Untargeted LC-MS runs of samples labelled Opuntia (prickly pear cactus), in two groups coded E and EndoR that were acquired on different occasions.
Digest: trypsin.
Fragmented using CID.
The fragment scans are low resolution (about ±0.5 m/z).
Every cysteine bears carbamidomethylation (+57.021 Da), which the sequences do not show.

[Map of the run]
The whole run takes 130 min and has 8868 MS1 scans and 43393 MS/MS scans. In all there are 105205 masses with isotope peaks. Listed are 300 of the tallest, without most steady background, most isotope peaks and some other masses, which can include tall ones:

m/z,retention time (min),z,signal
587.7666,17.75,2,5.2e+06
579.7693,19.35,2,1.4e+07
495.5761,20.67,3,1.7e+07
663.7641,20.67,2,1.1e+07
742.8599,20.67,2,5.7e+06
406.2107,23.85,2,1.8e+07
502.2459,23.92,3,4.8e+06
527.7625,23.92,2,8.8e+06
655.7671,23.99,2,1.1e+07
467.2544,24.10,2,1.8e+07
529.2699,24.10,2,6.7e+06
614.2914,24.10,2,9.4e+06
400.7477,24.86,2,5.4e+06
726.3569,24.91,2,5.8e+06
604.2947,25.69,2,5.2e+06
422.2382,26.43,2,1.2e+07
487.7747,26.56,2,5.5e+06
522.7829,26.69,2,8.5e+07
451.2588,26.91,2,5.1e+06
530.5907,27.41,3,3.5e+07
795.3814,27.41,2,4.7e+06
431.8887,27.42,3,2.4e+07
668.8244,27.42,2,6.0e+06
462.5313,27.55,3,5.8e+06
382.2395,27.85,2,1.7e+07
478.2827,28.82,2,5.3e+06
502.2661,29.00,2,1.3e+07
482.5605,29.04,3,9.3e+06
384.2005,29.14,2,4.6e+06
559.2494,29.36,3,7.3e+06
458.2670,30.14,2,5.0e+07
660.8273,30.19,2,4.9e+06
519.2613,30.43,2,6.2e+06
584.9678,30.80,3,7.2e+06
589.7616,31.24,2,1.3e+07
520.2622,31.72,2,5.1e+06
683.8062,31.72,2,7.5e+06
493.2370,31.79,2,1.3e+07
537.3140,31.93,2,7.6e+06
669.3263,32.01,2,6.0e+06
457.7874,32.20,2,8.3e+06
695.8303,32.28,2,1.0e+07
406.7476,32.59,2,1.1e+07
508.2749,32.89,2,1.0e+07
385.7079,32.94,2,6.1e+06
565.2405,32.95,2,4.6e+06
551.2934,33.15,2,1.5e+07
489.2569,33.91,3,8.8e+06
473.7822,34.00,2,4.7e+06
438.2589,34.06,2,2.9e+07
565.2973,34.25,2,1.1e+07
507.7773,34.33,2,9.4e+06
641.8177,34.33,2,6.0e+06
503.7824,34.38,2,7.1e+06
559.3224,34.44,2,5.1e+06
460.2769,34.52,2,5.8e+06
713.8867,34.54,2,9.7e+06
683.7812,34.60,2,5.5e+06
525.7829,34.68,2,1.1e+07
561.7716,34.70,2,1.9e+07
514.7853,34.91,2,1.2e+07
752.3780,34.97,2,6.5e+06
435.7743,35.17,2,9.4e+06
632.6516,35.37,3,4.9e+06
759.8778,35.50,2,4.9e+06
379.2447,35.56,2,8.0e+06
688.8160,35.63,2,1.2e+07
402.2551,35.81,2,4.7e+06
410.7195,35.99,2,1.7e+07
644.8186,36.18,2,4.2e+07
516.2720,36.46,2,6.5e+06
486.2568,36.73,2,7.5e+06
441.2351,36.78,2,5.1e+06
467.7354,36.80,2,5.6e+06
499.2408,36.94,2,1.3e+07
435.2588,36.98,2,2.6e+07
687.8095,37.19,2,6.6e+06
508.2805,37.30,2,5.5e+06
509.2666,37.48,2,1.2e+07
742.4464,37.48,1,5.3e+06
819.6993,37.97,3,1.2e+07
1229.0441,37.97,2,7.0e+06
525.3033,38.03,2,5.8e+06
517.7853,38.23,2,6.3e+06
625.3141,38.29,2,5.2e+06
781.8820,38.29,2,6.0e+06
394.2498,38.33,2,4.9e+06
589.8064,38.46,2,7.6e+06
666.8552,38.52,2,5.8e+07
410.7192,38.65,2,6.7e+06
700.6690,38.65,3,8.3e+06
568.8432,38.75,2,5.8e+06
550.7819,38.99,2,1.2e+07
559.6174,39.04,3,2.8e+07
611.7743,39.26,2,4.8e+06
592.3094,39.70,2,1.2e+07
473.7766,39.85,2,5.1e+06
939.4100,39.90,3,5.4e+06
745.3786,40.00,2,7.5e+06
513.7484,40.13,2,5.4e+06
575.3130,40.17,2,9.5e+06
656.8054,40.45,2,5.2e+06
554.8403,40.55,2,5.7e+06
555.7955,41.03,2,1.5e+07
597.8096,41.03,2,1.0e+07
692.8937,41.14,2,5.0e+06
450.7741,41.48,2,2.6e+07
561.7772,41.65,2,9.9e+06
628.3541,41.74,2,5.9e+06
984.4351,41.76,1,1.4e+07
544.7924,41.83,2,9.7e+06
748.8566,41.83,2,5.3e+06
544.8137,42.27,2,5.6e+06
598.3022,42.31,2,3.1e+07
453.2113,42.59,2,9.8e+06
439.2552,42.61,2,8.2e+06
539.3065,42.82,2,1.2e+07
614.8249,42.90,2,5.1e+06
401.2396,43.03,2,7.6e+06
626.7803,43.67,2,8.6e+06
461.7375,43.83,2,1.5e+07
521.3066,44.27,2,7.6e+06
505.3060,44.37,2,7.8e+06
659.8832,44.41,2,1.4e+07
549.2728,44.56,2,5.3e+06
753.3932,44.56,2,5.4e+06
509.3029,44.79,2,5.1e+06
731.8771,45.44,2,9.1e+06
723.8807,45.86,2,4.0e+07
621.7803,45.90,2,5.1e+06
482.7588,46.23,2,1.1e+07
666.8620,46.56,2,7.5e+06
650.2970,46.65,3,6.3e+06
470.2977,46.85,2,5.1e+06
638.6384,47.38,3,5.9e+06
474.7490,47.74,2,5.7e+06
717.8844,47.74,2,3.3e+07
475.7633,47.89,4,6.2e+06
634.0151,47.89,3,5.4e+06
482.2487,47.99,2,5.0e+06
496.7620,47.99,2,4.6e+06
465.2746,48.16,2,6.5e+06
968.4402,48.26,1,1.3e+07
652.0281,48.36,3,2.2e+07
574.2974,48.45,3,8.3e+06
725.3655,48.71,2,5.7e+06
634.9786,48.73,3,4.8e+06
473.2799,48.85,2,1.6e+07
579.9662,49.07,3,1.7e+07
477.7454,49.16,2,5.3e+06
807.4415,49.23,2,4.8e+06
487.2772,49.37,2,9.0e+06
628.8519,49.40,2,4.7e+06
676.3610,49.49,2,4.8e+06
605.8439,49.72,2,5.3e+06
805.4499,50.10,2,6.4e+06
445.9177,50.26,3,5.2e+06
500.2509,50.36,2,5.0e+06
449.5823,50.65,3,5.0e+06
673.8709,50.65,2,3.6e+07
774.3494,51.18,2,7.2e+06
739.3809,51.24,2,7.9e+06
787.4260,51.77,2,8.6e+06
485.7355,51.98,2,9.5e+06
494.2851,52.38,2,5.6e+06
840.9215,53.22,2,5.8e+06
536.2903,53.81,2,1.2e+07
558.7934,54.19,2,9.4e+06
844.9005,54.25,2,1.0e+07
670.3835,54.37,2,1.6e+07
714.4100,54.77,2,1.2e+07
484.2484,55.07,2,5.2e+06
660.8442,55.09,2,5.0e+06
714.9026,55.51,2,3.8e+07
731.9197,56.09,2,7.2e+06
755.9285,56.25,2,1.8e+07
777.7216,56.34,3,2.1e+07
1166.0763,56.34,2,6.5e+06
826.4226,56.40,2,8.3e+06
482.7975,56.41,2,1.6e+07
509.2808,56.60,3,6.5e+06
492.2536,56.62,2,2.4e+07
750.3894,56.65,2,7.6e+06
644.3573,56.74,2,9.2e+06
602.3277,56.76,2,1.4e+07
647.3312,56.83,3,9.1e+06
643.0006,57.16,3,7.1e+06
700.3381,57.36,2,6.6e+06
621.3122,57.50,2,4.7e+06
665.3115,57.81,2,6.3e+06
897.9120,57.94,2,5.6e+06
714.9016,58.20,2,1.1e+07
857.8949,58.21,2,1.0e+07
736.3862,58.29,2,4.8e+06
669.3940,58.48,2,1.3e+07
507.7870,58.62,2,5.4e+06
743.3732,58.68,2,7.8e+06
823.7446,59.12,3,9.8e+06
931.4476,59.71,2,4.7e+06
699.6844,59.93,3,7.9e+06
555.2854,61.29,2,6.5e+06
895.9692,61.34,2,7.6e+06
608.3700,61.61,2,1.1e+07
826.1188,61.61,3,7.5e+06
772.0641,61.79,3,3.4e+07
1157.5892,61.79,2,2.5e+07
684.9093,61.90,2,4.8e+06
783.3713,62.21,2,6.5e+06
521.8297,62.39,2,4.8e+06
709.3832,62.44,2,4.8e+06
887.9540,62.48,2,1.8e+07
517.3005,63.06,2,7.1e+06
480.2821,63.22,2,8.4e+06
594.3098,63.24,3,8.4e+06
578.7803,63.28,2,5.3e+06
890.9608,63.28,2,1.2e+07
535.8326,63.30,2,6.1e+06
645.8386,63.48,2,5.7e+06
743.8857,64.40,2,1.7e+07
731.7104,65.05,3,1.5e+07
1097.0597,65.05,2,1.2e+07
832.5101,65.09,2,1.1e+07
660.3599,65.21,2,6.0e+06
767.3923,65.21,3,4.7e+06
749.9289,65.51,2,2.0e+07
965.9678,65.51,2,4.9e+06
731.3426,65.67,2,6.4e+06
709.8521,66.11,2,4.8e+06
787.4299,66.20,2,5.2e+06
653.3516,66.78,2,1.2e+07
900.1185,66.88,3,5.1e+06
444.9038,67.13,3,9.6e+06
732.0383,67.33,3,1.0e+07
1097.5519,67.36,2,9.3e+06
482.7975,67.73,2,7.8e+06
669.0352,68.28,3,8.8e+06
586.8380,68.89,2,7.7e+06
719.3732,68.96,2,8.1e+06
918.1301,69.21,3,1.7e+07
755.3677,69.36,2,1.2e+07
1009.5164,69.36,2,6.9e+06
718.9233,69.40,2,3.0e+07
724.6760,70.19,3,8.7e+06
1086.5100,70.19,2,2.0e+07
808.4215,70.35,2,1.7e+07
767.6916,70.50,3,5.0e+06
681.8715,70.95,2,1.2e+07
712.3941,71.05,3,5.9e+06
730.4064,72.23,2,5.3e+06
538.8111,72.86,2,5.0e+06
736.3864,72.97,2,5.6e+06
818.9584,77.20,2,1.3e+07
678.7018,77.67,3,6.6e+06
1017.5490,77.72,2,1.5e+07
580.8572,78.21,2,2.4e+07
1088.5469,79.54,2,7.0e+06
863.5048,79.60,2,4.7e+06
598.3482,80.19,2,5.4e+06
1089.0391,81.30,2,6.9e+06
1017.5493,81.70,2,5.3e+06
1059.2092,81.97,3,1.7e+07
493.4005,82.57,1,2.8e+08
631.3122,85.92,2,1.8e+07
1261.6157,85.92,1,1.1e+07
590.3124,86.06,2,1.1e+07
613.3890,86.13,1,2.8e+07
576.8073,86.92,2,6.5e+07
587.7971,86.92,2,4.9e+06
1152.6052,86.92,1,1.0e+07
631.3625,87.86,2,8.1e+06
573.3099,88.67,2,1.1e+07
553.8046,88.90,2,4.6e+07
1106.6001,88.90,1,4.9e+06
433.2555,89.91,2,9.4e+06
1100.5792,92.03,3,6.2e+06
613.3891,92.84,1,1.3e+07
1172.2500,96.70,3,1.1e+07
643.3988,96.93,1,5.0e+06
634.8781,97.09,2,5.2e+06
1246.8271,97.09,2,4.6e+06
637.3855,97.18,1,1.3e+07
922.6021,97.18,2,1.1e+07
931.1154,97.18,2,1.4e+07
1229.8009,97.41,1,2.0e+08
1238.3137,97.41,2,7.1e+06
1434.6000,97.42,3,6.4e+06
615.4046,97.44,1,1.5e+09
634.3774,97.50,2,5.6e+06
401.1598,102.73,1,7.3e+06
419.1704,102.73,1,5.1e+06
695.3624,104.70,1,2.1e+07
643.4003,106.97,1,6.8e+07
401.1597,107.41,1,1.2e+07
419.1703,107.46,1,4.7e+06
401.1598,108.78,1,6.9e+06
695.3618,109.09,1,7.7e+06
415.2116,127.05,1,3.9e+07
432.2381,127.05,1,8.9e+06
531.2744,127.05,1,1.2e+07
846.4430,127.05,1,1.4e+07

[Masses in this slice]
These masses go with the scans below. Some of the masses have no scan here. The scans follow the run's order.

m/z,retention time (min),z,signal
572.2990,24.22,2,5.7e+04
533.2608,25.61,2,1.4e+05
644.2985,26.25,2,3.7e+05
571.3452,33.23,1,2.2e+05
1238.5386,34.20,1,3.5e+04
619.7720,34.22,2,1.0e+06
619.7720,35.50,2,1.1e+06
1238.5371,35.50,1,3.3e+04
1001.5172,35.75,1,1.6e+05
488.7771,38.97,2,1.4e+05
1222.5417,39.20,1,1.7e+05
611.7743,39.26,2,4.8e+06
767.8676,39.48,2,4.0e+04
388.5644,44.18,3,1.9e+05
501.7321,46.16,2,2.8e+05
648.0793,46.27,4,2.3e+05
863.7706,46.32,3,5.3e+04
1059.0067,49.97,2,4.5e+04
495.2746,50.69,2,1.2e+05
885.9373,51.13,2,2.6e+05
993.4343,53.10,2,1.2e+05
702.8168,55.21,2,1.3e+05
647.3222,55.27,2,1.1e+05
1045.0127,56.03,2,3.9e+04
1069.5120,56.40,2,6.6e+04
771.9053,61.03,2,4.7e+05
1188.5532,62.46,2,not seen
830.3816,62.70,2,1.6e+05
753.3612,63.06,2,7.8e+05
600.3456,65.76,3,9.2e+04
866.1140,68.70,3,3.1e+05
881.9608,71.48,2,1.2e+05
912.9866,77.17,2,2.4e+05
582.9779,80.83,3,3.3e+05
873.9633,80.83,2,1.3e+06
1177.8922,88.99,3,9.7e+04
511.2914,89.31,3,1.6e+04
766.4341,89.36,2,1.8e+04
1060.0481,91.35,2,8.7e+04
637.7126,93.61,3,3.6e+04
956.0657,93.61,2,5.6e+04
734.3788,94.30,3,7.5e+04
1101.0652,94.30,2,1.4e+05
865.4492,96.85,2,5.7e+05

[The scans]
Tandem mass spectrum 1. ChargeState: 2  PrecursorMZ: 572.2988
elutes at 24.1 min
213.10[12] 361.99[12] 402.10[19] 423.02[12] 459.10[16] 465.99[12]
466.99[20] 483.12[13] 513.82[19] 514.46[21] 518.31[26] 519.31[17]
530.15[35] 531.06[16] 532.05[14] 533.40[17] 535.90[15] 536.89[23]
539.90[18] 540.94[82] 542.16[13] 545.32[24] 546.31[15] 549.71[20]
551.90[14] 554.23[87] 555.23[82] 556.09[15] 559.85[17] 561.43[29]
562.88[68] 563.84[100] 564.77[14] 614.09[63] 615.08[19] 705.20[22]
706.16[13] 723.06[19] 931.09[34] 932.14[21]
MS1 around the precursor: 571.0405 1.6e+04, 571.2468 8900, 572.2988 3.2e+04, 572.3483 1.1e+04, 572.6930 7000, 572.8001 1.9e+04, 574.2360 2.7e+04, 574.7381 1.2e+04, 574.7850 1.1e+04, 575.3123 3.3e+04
Call: VLSTEPDPSAK
Posterior probability: 40%
Interpreted peaks: b2+ (213.10); y4+ (402.10); y9++ (465.99); b5+ (530.15); b5+ isotope (531.06); precursor-H2O++ (562.88); y6+ (614.09); y6+ isotope (615.08); y9+ (931.09); y9+ isotope (932.14)

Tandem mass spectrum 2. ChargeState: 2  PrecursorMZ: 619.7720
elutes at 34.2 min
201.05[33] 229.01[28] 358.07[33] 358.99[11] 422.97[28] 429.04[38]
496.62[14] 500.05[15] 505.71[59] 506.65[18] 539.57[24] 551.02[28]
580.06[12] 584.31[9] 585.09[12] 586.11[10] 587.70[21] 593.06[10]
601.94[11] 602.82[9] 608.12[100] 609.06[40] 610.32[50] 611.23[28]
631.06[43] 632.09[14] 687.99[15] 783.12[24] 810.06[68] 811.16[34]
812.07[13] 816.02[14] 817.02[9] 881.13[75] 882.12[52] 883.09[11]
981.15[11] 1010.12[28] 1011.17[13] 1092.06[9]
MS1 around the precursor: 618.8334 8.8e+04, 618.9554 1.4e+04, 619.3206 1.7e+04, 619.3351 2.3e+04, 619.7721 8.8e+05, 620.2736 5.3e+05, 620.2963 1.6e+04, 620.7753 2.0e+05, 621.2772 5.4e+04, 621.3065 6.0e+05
Call: DLEAW[Oxidation]GGAM[Oxidation]EK
Posterior probability: 90%
Interpreted peaks: a2+ (201.05); b2+ (229.01); b3+ (358.07); b3+ isotope (358.99); y3+ (422.97); b4+ (429.04); y9-H2O++ (496.62); y9++ (505.71); y5+ (551.02); y6+ (608.12); y6+ isotope (609.06); precursor-H2O++ (610.32); b5+ (631.06); b5+ isotope (632.09); b6+ (687.99); y7+ (810.06); y7+ isotope (811.16); b8+ (816.02); b8+ isotope (817.02); y8+ (881.13); y8+ isotope (882.12); y9+ (1010.12); y9+ isotope (1011.17); b10+ (1092.06)

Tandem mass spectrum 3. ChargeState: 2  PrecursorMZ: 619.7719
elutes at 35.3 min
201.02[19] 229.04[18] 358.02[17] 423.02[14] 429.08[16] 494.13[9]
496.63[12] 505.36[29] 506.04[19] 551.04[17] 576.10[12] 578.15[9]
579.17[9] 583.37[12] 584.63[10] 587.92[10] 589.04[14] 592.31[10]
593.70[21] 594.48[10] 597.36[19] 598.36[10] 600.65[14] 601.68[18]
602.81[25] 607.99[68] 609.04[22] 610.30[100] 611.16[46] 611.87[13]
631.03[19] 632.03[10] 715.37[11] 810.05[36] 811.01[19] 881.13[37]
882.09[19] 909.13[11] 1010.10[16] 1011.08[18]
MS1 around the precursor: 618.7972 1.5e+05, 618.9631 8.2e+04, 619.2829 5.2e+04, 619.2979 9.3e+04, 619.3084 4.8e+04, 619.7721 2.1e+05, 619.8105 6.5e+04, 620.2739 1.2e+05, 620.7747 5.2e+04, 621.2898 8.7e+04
The same precursor as scan 2. The peaks in common include that scan's b4+, b5+, y3+, y5+, y6+, y7+, y8+ and y9+.
Call: DLEAW[Oxidation]GGAM[Oxidation]EK
Posterior probability: 90%
Interpreted peaks: a2+ (201.02); b2+ (229.04); b3+ (358.02); y3+ (423.02); b4+ (429.08); y4+ (494.13); y5+ (551.04); y6+ (607.99); y6+ isotope (609.04); precursor-H2O++ (610.30); b5+ (631.03); b5+ isotope (632.03); y7+ (810.05); y7+ isotope (811.01); y8+ (881.13); y8+ isotope (882.09); y9+ (1010.10)

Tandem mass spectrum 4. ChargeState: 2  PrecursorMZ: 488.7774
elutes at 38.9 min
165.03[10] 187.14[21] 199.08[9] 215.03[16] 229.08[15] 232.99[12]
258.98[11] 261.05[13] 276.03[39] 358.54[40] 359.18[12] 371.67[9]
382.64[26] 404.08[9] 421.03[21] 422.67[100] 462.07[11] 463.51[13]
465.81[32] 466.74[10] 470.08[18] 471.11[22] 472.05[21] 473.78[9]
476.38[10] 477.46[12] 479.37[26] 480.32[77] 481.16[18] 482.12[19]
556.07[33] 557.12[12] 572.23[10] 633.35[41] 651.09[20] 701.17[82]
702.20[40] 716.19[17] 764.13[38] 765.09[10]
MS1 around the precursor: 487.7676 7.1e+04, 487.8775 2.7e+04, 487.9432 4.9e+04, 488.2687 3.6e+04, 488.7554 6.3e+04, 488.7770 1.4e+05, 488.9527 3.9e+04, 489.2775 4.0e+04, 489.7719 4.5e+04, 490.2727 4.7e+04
Call: unknown

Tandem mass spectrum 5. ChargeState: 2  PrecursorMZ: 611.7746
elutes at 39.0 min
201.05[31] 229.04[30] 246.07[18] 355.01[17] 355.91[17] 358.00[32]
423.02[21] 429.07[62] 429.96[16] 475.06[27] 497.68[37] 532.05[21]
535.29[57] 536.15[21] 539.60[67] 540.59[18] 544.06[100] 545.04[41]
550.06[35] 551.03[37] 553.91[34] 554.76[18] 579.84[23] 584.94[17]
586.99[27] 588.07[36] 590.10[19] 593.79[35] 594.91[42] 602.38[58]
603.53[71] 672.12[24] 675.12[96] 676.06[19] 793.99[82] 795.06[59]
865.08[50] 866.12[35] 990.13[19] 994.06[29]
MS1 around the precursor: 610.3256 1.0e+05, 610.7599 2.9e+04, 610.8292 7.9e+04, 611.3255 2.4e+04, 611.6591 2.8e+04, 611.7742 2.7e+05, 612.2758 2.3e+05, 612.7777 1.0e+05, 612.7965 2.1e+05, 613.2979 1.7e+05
Compared with scan 3, this peptide measures about 15.99 Da lighter. Recurring here: scan 3's b2+, b3+, b4+, y3+ and y5+. Shifted by that mass: that scan's y7+ to 793.99, y8+ to 865.08, y9+ to 994.06.
Call: DLEAWGGAM[Oxidation]EK
Posterior probability: 99%
Interpreted peaks: a2+ (201.05); b2+ (229.04); b3+ (358.00); y3+ (423.02); b4+ (429.07); b4+ isotope (429.96); y9++ (497.68); y5+ (551.03); a5+ (586.99); y6-H2O+ (590.10); precursor-H2O++ (602.38); b6+ (672.12); y7+ (793.99); y8+ (865.08); y8+ isotope (866.12); y9+ (994.06)

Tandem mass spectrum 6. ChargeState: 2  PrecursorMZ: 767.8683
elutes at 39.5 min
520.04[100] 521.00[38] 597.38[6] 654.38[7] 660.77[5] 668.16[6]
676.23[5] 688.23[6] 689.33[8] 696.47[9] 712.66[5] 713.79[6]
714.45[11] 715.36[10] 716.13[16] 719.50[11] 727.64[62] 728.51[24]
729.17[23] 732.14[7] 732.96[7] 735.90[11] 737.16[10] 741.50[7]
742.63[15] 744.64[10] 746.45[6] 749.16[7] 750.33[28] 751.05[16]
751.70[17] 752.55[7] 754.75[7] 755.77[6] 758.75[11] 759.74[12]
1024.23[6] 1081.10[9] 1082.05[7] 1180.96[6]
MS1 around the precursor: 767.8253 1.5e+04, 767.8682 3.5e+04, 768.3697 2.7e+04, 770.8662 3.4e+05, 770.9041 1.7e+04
Call: ILQVGYEDEEDPK
Posterior probability: 90%
Interpreted peaks: precursor-H2O++ (758.75); precursor-NH3++ (759.74)

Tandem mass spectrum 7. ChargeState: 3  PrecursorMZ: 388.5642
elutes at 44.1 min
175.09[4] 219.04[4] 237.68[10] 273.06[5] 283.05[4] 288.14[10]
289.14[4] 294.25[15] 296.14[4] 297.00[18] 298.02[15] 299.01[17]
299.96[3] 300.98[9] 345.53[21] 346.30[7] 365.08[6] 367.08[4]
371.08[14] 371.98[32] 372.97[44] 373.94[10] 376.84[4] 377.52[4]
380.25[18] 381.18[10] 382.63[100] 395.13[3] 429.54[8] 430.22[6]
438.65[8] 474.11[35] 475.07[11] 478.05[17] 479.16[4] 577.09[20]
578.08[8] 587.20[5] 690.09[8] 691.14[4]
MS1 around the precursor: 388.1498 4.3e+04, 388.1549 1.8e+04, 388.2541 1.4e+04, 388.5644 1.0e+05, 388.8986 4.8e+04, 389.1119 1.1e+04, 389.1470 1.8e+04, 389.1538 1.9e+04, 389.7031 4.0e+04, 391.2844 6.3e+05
Call: KFETALSVLR
Posterior probability: 98%
Interpreted peaks: y1+ (175.09); y4++ (237.68); y2+ (288.14); y5++ (294.25); b6++ (345.53); y7-H2O++ (371.08); y7++ or b7-H2O++ (380.25); precursor-H2O+++ (382.63); b8++ (438.65); y4+ (474.11); y4+ isotope (475.07); a4+ (478.05); b5+ (577.09); b5+ isotope (578.08); y5+ (587.20); b6+ (690.09); b6+ isotope (691.14)

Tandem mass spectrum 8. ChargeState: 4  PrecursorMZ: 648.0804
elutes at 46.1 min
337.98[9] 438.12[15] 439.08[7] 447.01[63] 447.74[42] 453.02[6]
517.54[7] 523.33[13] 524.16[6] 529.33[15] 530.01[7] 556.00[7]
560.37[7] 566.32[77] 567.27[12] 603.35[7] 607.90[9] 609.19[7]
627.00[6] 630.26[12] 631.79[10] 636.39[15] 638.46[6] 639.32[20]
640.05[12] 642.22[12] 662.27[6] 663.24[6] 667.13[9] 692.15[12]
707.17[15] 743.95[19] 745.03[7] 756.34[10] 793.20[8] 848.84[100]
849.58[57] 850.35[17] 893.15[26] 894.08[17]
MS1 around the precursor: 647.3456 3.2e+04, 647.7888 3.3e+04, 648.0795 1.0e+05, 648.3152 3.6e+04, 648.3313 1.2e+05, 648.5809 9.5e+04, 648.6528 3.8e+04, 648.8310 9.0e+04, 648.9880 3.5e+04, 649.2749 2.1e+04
Call: IYRPEEVRPLEEGQPETLDYR
Posterior probability: 99%
Interpreted peaks: y2+ (337.98); y7++ (447.01); y3+ (453.02); b4+ (530.01); y4+ or b14+++ (566.32); b5-NH3+ (642.22); y5+ (667.13); b11++ (692.15); b12++ (756.34); b14++ (848.84); y7+ (893.15); y7+ isotope (894.08)

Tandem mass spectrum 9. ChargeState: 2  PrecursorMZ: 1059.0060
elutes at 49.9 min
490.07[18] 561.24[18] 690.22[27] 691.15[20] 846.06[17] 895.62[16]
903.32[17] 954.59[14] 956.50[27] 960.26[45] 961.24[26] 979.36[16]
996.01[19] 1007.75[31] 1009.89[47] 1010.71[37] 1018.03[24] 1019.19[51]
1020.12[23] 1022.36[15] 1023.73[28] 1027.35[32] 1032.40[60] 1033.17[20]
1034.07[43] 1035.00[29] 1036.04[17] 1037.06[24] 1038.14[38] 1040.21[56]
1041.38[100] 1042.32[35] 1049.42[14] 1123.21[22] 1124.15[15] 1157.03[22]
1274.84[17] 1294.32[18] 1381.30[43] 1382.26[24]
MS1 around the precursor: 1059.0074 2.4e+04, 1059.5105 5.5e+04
Call: LADGSEYSGNYGGGVTVETLK
Posterior probability: 90%
Interpreted peaks: y4+ (490.07); y6+ (690.22); y8+ (846.06); y9+ (903.32); y10+ (960.26); y10+ isotope (961.24); y11+ (1123.21); y11+ isotope (1124.15); b11+ (1157.03); y13+ (1294.32); y14+ (1381.30); y14+ isotope (1382.26)

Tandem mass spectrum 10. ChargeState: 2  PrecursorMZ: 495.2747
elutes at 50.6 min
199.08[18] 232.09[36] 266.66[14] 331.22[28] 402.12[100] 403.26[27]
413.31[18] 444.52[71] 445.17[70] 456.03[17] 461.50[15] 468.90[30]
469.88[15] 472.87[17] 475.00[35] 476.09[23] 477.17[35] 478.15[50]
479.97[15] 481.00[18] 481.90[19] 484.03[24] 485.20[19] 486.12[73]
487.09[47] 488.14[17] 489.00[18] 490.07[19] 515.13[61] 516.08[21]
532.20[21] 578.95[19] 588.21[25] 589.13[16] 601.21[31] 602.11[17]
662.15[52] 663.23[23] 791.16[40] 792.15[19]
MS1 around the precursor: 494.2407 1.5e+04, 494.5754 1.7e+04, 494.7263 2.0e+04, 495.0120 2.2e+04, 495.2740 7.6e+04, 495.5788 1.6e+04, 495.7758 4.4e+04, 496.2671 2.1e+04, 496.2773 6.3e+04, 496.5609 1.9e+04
Call: TPEFLGLGR
Posterior probability: 99%
Interpreted peaks: b2+ (199.08); y2+ (232.09); y4+ (402.12); y4+ isotope (403.26); y8++ (444.52); b4+ (475.00); precursor-H2O++ (486.12); y5+ (515.13); y5+ isotope (516.08); b5+ (588.21); y6+ (662.15); y6+ isotope (663.23); y7+ (791.16); y7+ isotope (792.15)

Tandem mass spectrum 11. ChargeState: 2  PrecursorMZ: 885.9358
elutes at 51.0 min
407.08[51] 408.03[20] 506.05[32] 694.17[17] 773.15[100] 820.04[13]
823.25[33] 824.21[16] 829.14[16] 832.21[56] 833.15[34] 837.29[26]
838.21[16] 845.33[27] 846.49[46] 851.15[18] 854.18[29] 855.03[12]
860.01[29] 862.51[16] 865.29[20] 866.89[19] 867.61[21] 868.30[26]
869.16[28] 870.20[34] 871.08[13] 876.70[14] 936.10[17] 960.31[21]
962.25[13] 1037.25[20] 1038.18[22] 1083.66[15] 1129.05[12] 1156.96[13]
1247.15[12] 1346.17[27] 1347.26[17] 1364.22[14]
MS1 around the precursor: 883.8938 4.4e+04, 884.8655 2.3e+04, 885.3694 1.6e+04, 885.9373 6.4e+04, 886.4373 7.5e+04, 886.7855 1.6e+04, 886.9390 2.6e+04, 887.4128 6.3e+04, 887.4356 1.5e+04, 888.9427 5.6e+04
Call: SSDTETLTIETSVPYK
Posterior probability: 65%
Interpreted peaks: y3+ (407.08); y4+ (506.05); y6+ (694.17); y7+ (823.25); y7+ isotope (824.21); precursor-H2O++ (876.70); y9+ (1037.25)

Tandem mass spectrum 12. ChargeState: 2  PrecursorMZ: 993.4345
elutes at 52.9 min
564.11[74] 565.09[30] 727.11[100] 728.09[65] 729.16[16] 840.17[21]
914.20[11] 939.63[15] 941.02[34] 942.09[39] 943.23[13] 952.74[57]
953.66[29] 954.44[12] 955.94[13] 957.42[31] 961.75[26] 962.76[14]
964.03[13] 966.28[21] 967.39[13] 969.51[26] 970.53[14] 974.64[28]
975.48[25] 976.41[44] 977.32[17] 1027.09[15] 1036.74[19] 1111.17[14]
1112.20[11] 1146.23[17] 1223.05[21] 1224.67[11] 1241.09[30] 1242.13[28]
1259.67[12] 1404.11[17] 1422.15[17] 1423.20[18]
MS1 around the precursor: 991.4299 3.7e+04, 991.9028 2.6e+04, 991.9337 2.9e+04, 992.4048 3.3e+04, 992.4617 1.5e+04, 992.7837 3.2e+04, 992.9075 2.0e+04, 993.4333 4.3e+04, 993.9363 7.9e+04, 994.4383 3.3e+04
Call: EGEGEDEEGLTIYPYER
Posterior probability: 90%
Interpreted peaks: y4+ (564.11); y4+ isotope (565.09); y5+ (727.11); y6+ (840.17); b9-H2O+ (914.20); y7+ (941.02); b10-H2O+ (1027.09); y9+ (1111.17); y9+ isotope (1112.20); b11+ (1146.23)

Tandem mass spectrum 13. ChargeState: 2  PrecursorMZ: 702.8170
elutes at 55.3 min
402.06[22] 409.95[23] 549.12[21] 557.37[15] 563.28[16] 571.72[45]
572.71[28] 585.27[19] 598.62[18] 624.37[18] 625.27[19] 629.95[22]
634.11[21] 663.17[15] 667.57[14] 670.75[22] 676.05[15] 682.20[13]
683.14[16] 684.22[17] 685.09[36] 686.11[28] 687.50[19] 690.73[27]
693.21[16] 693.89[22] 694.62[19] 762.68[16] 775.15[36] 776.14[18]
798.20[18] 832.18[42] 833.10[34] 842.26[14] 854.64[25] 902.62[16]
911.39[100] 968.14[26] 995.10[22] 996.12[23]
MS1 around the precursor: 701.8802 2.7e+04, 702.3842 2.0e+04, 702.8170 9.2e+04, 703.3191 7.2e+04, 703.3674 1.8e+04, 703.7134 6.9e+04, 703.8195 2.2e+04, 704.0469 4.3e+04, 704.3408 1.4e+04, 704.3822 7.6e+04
Call: FDM[Oxidation]YGPEFGLGR
Posterior probability: 99%
Interpreted peaks: y4+ (402.06); b3+ (409.95); y5+ (549.12); y10++ (571.72); b5+ (629.95); y7+ (775.15); y7+ isotope (776.14); y8+ (832.18)

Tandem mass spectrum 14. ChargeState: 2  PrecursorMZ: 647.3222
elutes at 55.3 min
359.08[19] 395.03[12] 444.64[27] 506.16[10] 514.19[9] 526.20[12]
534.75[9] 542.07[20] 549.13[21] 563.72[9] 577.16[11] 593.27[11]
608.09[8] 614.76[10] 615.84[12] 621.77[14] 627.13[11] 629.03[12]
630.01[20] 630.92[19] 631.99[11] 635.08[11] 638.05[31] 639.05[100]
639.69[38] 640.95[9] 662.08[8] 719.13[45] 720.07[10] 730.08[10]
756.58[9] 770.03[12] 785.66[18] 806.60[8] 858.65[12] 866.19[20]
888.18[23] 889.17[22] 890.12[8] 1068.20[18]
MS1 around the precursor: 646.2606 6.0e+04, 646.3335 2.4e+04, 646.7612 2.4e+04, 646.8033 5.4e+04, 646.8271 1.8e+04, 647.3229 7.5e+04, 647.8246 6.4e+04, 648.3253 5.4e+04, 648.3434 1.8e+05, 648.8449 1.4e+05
Call: ELYPDVAFPDK
Posterior probability: 60%
Interpreted peaks: y3+ (359.08); y8++ (444.64); y4+ (506.16); y9++ (526.20); y5+ (577.16); precursor-H2O++ (638.05); precursor-NH3++ (639.05); y8+ (888.18)

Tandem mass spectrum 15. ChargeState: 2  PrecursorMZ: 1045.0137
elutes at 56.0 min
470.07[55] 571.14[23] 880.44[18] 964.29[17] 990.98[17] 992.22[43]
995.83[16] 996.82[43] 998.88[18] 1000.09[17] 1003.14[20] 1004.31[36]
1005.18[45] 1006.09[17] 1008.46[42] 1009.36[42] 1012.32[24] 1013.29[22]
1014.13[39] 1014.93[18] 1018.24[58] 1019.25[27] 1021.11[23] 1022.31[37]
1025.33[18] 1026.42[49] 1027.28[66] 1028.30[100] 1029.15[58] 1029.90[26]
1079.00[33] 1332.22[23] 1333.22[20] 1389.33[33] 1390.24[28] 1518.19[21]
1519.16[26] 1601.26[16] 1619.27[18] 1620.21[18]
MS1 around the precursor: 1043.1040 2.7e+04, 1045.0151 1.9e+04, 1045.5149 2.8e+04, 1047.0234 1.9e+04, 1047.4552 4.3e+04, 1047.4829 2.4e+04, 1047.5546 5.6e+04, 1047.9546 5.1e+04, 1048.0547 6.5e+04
Call: LGATVEEGPDYCIITPPEK
Posterior probability: 90%
Interpreted peaks: y4+ (470.07); y5+ or b6+ (571.14); y11+ (1332.22); y11+ isotope (1333.22); y12+ (1389.33); y12+ isotope (1390.24)

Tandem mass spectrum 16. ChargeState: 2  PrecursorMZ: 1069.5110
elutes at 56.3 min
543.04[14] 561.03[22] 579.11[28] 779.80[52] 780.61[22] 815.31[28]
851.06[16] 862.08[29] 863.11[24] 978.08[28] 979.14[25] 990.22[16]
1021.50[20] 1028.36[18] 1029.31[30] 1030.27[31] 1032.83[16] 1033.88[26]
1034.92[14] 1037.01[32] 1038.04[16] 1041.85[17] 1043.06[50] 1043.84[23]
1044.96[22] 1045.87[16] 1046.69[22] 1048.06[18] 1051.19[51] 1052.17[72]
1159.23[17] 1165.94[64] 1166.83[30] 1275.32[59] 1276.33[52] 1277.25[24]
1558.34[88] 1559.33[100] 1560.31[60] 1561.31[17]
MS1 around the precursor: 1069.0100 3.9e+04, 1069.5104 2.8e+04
Call: SSFDAAPADPTVDLNM[Oxidation]QLTK picked at isotope +1
Posterior probability: 80%
Interpreted peaks: b6-H2O+ (561.03); b6+ (579.11); y14++ (779.80); y15++ (815.31); y16++ (851.06); b9+ (862.08); y8+ (978.08); b12+ (1159.23); y11+ (1275.32); y11+ isotope (1276.33); y14+ (1558.34); y14+ isotope (1559.33)

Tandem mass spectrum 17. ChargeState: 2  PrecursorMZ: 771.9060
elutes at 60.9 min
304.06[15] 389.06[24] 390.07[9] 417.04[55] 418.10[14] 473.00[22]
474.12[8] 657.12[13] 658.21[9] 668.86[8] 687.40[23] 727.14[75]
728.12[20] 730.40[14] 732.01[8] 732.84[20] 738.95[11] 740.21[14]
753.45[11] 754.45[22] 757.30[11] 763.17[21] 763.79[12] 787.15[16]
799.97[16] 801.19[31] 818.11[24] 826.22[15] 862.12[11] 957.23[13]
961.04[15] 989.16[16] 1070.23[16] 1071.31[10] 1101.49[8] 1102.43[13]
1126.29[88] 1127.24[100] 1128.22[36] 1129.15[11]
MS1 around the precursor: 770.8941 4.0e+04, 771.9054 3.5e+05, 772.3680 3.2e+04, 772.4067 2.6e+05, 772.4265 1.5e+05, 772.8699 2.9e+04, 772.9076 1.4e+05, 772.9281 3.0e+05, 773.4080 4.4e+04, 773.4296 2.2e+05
Call: VM[Oxidation]GIPCLVAIGPDGK
Posterior probability: 98%
Interpreted peaks: b3+ (304.06); a4+ (389.06); b4+ (417.04); b4+ isotope (418.10); y5+ (473.00); y5+ isotope (474.12); y7+ (657.12); b7+ (787.15); b9+ (957.23); b10+ (1070.23); b10+ isotope (1071.31); y11+ (1126.29); b11+ (1127.24); b11+ isotope (1128.22)

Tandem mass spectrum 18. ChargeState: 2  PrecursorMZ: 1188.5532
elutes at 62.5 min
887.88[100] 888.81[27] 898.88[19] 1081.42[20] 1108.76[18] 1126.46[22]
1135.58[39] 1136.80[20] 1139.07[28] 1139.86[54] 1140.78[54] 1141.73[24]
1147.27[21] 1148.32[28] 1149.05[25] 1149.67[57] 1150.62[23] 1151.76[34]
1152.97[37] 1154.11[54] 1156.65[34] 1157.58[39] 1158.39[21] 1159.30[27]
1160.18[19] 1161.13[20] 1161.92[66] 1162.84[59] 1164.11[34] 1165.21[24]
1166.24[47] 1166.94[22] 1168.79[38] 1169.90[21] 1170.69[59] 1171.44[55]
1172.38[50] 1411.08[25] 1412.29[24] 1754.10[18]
Call: SFM[Oxidation]IQGGDISAGDGTGGESIYGLK
Posterior probability: 35%
Could also be: FSASCEIQNVLYSCTHGVFR picked at isotope +1, 5%
Interpreted peaks for the first candidate: y11+ (1081.42)

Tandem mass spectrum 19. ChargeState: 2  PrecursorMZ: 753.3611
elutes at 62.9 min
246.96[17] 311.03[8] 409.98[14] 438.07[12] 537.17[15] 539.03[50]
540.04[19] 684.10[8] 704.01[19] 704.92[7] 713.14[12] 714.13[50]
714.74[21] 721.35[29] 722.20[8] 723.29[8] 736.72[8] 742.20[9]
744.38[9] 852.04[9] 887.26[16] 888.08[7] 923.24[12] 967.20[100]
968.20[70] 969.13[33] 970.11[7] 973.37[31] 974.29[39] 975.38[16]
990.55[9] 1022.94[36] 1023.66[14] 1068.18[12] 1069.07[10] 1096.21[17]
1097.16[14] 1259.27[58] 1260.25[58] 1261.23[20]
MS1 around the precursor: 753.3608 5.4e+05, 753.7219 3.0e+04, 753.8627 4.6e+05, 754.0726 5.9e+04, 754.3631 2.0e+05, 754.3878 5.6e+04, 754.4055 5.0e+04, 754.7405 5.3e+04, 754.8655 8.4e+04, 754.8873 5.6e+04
Call: VM[Oxidation]YEPWFVQYK
Posterior probability: 99%
Interpreted peaks: b2+ (246.96); b3+ (409.98); y3+ (438.07); y4+ (537.17); b4+ (539.03); b4+ isotope (540.04); y5+ (684.10); y10++ (704.01); precursor-H2O++ (744.38); y7+ (967.20); y7+ isotope (968.20); b8+ (1068.18); b8+ isotope (1069.07); y8+ (1096.21); y8+ isotope (1097.16); y9+ (1259.27)

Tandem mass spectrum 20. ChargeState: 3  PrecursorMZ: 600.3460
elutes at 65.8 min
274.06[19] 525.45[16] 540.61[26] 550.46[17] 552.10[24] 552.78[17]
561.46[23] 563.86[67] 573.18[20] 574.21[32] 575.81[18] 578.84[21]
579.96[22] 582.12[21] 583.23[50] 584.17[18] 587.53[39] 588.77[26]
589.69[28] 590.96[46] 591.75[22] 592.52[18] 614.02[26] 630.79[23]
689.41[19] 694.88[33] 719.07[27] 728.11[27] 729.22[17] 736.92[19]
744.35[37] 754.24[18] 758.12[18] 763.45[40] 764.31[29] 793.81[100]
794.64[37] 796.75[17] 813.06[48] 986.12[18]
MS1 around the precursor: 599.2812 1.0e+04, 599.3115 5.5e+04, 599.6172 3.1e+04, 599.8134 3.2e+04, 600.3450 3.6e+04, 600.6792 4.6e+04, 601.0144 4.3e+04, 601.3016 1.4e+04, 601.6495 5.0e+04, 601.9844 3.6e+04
Call: IVVVGAGSAGLGVLNM[Oxidation]AVR
Posterior probability: 90%
Interpreted peaks: y2+ (274.06); y13++ (630.79); y15++ (694.88); b16++ (728.11); y16++ (744.35); b17++ (763.45); y17++ (793.81); b18++ (813.06)

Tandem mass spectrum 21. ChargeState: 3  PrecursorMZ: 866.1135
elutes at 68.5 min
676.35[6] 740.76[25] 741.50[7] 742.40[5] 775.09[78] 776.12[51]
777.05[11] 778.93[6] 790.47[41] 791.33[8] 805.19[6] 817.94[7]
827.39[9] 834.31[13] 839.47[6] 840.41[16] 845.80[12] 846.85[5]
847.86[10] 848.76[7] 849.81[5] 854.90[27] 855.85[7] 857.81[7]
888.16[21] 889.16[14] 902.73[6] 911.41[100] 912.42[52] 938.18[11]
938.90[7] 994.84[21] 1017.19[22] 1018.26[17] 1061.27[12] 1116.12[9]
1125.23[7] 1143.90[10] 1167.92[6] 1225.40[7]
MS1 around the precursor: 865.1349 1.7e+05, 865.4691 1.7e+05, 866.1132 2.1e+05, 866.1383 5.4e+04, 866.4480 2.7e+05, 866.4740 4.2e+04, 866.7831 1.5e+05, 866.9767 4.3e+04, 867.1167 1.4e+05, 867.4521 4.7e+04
Call: KLEEEPIAEAIQEVEIPTTEEAK
Posterior probability: 90%
Interpreted peaks: b12++ (676.35); b13++ (740.76); y7+ (775.09); y7+ isotope (776.12); b14++ (790.47); b15-H2O++ (845.80); b15++ (854.90); y8+ (888.16); y8+ isotope (889.16); b16++ (911.41); y9+ (1017.19); y9+ isotope (1018.26); b19++ (1061.27); b20++ (1125.23)

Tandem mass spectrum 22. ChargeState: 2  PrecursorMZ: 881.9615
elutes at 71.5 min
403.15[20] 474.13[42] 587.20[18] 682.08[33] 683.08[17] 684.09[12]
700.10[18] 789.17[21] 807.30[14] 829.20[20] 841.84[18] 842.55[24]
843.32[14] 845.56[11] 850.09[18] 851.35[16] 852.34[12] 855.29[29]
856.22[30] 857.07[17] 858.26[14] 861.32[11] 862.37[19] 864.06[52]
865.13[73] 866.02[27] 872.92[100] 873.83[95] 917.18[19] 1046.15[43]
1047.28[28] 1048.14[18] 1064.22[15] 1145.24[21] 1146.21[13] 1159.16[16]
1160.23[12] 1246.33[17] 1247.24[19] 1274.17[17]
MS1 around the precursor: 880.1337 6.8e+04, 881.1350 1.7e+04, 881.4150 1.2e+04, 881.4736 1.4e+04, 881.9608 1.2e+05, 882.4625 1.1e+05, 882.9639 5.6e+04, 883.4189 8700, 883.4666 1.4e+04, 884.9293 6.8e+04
Call: QQLFTVEQW[Oxidation]LALDR
Posterior probability: 75%
Interpreted peaks: y3+ (403.15); y4+ (474.13); y5+ (587.20); b6-NH3+ (700.10); y6+ (789.17); b7-NH3+ (829.20); precursor-H2O++ (872.92); y7+ (917.18); y8+ (1046.15); y8+ isotope (1047.28); y9+ (1145.24); y9+ isotope (1146.21); y10+ (1246.33)

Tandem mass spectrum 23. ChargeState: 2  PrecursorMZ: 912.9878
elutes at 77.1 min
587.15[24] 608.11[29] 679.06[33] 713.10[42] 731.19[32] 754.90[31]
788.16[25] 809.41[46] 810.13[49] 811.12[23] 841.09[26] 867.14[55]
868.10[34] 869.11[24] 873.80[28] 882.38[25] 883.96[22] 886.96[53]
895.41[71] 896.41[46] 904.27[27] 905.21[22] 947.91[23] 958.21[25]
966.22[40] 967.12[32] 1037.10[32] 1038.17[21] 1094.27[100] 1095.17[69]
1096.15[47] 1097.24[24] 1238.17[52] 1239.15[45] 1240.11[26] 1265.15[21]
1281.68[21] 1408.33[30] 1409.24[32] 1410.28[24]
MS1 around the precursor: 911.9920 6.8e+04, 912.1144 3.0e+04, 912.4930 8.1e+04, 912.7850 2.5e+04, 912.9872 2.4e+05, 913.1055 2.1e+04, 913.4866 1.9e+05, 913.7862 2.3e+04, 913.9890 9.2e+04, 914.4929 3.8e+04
Call: FGLVGSGIGAVSTAGFAWK
Posterior probability: 99%
Interpreted peaks: y5+ (608.11); y6+ (679.06); b8-H2O+ (713.10); b8+ (731.19); b9+ (788.16); y8+ (867.14); y8+ isotope (868.10); b11+ (958.21); y9+ (966.22); y9+ isotope (967.12); y10+ (1037.10); y10+ isotope (1038.17); y11+ (1094.27); y11+ isotope (1095.17); y15+ (1408.33); y15+ isotope (1409.24)

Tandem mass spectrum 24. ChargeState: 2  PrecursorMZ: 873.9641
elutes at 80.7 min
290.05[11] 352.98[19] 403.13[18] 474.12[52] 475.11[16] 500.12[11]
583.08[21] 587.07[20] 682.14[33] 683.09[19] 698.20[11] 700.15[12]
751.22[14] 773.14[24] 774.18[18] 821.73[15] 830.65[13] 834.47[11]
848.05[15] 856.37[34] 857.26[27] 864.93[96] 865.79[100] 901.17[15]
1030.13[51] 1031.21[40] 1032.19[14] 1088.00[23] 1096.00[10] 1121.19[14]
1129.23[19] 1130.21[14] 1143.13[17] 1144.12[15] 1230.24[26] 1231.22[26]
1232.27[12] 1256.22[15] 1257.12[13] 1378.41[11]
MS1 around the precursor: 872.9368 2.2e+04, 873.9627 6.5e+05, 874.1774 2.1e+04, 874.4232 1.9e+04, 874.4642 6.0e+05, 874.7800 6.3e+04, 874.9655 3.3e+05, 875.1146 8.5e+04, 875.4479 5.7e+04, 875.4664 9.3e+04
Call: QQLFTVEQWLALDR
Posterior probability: 99%
Interpreted peaks: y2+ (290.05); b3-NH3+ (352.98); y3+ (403.13); y4+ (474.12); y4+ isotope (475.11); b4-NH3+ (500.12); y5+ (587.07); b6-NH3+ (700.15); y6+ (773.14); precursor-H2O++ (864.93); precursor-NH3++ (865.79); y7+ (901.17); y8+ (1030.13); y8+ isotope (1031.21); y9+ (1129.23); y9+ isotope (1130.21); b9-NH3+ (1143.13); b9-NH3+ isotope (1144.12); y10+ (1230.24); b10-NH3+ (1256.22); b10-NH3+ isotope (1257.12)

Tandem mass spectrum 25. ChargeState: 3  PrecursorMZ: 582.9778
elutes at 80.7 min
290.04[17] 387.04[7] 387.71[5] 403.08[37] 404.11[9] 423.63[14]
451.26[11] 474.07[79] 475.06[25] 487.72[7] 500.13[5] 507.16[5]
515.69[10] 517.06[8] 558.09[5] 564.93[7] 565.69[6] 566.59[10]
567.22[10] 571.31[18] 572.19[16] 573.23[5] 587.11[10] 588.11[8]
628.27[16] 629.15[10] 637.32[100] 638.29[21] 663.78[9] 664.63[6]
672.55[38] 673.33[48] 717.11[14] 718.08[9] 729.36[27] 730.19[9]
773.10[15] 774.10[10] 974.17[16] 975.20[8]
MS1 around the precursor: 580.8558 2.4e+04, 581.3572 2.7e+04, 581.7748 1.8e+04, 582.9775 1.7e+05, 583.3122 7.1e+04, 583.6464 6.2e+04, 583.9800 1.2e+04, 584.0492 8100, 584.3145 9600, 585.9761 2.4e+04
The same neutral mass as scan 24, at another charge and at about the same time. Recurring here: scan 24's y2+, y3+, y4+, y5+ and y6+.
Call: QQLFTVEQWLALDR
Posterior probability: 99%
Interpreted peaks: y2+ (290.04); y6++ (387.04); y3+ (403.08); y3+ isotope (404.11); b7++ (423.63); y7++ (451.26); y4+ (474.07); y4+ isotope (475.06); b8++ (487.72); b4-NH3+ (500.13); y8++ (515.69); b4+ (517.06); y9++ (564.93); y5+ (587.11); b10-H2O++ (628.27); b10++ (637.32); b11-H2O++ (663.78); b11++ (673.33); b6+ (717.11); b6+ isotope (718.08); b12++ (729.36); y6+ (773.10); y6+ isotope (774.10); b8+ (974.17); b8+ isotope (975.20)

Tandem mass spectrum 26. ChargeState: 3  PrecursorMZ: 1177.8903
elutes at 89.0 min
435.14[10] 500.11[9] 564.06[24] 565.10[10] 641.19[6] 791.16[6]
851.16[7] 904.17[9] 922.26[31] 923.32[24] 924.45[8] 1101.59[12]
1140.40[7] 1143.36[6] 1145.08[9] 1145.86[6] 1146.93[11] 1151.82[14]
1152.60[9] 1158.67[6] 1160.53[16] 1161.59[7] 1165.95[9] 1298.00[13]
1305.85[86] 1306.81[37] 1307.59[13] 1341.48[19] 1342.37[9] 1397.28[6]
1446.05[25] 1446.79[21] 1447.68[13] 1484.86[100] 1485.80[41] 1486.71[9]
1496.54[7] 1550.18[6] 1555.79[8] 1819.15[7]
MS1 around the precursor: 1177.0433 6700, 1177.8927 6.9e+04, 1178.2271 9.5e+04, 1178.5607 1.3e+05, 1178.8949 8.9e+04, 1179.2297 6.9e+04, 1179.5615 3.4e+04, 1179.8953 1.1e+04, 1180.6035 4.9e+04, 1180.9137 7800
Call: LVLVDTPLAPYFSECITSEDLDDM[Oxidation]NIEIM[Oxidation]R
Posterior probability: 65%
Could also be: LVLVDTPLAPYFSECLTSEDLDDM[Oxidation]NIEIM[Oxidation]R, 25%
Interpreted peaks for the first candidate: y3+ (435.14); y4+ (564.06); y4+ isotope (565.10); b6+ (641.19); y6+ (791.16); b8+ (851.16); b9+ (922.26); y18++ (1101.59); b23++ (1298.00); y21++ (1305.85); y22++ (1341.48); y23++ (1397.28); y24++ (1446.05); b26++ (1484.86); y25++ (1496.54)

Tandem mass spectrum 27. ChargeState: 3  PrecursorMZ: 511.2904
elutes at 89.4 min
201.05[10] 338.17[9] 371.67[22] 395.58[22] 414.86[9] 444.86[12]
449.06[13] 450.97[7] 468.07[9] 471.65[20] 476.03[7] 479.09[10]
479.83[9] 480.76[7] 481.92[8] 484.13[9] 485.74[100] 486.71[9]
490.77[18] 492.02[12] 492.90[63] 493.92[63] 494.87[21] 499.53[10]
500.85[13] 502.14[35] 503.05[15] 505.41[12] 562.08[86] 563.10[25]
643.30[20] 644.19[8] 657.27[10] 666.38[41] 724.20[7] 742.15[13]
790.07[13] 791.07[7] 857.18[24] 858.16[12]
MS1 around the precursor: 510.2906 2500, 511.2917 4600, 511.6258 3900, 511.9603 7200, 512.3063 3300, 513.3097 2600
Call: SLISEIVDIGSASLK
Posterior probability: 99%
Interpreted peaks: b2+ or b4++ (201.05); y7++ (338.17); b7++ (371.67); y8++ (395.58); b9++ (485.74); y10++ (502.14); y6+ (562.08); y6+ isotope (563.10); b6+ (643.30); b6+ isotope (644.19); y13-H2O++ or y7-H2O+ (657.27); y13++ (666.38); b7-H2O+ (724.20); b7+ (742.15); y8+ (790.07); y8+ isotope (791.07); b8+ (857.18); b8+ isotope (858.16)

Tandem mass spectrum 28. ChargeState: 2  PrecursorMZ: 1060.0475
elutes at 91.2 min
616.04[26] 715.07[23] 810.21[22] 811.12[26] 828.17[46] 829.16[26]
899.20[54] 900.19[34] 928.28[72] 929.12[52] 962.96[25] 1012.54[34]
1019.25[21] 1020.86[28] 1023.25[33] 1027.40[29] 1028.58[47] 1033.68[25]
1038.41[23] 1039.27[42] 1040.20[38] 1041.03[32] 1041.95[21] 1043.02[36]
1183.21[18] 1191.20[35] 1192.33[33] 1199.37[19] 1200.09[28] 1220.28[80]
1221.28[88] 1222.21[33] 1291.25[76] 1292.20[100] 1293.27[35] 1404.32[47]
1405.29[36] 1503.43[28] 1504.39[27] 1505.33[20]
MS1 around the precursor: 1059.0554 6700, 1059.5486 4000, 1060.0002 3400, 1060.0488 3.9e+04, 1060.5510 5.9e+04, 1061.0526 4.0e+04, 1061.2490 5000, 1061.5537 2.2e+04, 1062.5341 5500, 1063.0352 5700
Call: DWTNVVIAYEPVWAIGTGK
Posterior probability: 75%
Could also be: DWTNVVLAYEPVWAIGTGK, 10%
Interpreted peaks for the first candidate: b5+ (616.04); b6+ (715.07); b7-H2O+ (810.21); b7-NH3+ (811.12); b7+ (828.17); b7+ isotope (829.16); b8+ (899.20); b8+ isotope (900.19); y9+ (928.28); y9+ isotope (929.12); b10+ (1191.20); b10+ isotope (1192.33); y11+ (1220.28); y12+ (1291.25); y13+ (1404.32); y13+ isotope (1405.29); y14+ (1503.43); y14+ isotope (1504.39)

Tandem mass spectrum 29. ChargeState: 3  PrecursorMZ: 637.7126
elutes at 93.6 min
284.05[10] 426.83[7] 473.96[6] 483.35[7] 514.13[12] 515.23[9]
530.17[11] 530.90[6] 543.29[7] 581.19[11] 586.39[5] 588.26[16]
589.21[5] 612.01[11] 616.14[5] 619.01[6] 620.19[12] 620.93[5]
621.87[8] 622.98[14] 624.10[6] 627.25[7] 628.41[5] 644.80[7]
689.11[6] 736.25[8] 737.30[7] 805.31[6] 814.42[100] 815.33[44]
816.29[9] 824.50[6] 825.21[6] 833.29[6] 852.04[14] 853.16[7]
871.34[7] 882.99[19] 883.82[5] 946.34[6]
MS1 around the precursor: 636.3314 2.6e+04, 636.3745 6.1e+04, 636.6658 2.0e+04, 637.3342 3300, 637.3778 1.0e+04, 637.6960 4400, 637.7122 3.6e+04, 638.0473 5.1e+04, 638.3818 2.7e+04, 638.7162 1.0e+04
Call: GLLPELLPLLYDQTVVK
Posterior probability: 99%
Interpreted peaks: b3+ (284.05); b10++ (530.17); y10++ (588.26); b11++ (612.01); b6+ (622.98); b6+ isotope (624.10); y11++ (644.80); y6+ (689.11); b7+ (736.25); y14++ (814.42); y7+ (852.04); y7+ isotope (853.16); b16++ (882.99); b9+ (946.34)

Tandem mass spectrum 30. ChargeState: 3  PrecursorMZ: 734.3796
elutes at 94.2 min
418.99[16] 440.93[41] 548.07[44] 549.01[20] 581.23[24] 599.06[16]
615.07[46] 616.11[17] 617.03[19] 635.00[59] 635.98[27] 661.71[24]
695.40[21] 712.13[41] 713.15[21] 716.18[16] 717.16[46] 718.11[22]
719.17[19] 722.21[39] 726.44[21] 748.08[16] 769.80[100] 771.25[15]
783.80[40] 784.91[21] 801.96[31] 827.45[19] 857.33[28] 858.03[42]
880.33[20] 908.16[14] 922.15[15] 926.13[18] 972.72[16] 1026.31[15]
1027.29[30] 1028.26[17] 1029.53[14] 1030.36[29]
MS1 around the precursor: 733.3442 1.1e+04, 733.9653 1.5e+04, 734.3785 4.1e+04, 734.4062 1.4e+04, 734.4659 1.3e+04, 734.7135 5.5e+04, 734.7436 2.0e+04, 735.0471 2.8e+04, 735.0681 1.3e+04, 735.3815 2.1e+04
Call: ELQDIITILGLDELSEEDR
Posterior probability: 90%
Interpreted peaks: y3+ (418.99); y4+ (548.07); y4+ isotope (549.01); b5+ (599.06); y5-H2O+ (617.03); y5+ (635.00); y5+ isotope (635.98); b6+ (712.13); b6+ isotope (713.15); y6+ (748.08); b14++ (783.80); y14++ (801.96); b15++ (827.45); y15++ (858.03); b8+ (926.13)

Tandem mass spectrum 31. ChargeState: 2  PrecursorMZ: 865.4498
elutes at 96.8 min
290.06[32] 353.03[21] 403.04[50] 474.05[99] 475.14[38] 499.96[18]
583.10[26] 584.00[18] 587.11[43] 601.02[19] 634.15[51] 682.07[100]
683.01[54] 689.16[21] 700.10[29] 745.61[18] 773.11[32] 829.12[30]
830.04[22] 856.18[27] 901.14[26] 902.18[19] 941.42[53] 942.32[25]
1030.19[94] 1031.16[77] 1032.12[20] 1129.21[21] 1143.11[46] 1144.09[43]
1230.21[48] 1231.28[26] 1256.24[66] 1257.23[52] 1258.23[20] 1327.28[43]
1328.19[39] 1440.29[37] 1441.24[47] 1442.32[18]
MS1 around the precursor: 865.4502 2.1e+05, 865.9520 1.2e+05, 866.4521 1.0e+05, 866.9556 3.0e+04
Compared with scan 25, the neutral mass is about 17.03 Da lighter. Shared peaks include scan 25's y2+, y3+, y4+, y5+ and y6+. Moved by the same mass: scan 25's b4+ to 499.96, b6+ to 700.10.
Call: [Gln->pyro-Glu]-QQLFTVEQWLALDR
Posterior probability: 99%
Interpreted peaks: y2+ (290.06); b3+ (353.03); y3+ (403.04); y4+ (474.05); y4+ isotope (475.14); b4+ (499.96); b5-H2O+ (583.10); y5+ (587.11); b5+ (601.02); b6-H2O+ (682.07); b6-H2O+ isotope (683.01); y11++ (689.16); b6+ (700.10); y12++ (745.61); y6+ (773.11); b7+ (829.12); precursor-H2O++ (856.18); y7+ (901.14); y7+ isotope (902.18); y8+ (1030.19); y8+ isotope (1031.16); y9+ (1129.21); b9+ (1143.11); y10+ (1230.21); y10+ isotope (1231.28); b10+ (1256.24); b10+ isotope (1257.23); b11+ (1327.28); b11+ isotope (1328.19); b12+ (1440.29)

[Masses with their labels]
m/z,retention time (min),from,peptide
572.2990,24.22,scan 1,VLSTEPDPSAK (only a guess)
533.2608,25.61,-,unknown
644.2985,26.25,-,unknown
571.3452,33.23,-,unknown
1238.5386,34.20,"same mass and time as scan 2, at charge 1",DLEAW[Oxidation]GGAM[Oxidation]EK
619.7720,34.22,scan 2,DLEAW[Oxidation]GGAM[Oxidation]EK
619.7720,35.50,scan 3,DLEAW[Oxidation]GGAM[Oxidation]EK
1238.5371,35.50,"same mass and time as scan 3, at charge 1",DLEAW[Oxidation]GGAM[Oxidation]EK
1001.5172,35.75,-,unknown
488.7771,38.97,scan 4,unknown
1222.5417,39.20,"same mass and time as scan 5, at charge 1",DLEAWGGAM[Oxidation]EK
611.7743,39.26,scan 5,DLEAWGGAM[Oxidation]EK
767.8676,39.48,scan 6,ILQVGYEDEEDPK
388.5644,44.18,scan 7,KFETALSVLR
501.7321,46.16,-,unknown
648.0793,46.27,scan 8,IYRPEEVRPLEEGQPETLDYR
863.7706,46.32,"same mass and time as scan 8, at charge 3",IYRPEEVRPLEEGQPETLDYR
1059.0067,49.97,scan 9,LADGSEYSGNYGGGVTVETLK
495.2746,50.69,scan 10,TPEFLGLGR
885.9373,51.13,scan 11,SSDTETLTIETSVPYK (uncertain)
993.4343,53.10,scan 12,EGEGEDEEGLTIYPYER
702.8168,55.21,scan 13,FDM[Oxidation]YGPEFGLGR
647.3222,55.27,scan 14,ELYPDVAFPDK (uncertain)
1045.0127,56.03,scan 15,LGATVEEGPDYCIITPPEK
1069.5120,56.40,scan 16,SSFDAAPADPTVDLNM[Oxidation]QLTK picked at isotope +1 (uncertain)
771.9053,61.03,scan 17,VM[Oxidation]GIPCLVAIGPDGK
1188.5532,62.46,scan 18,SFM[Oxidation]IQGGDISAGDGTGGESIYGLK (only a guess)
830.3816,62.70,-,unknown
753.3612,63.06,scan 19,VM[Oxidation]YEPWFVQYK
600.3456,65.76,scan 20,IVVVGAGSAGLGVLNM[Oxidation]AVR
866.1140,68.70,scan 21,KLEEEPIAEAIQEVEIPTTEEAK
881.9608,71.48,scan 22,QQLFTVEQW[Oxidation]LALDR (uncertain)
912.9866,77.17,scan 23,FGLVGSGIGAVSTAGFAWK
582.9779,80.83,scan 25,QQLFTVEQWLALDR
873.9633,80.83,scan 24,QQLFTVEQWLALDR
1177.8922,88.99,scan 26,LVLVDTPLAPYFSECITSEDLDDM[Oxidation]NIEIM[Oxidation]R (I or L uncertain)
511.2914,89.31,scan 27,SLISEIVDIGSASLK
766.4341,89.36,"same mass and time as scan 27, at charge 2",SLISEIVDIGSASLK
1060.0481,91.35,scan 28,DWTNVVIAYEPVWAIGTGK (I or L uncertain)
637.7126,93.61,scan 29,GLLPELLPLLYDQTVVK
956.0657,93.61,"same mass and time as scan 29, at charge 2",GLLPELLPLLYDQTVVK
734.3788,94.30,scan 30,ELQDIITILGLDELSEEDR
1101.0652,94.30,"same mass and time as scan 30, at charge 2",ELQDIITILGLDELSEEDR
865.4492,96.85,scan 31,[Gln->pyro-Glu]-QQLFTVEQWLALDR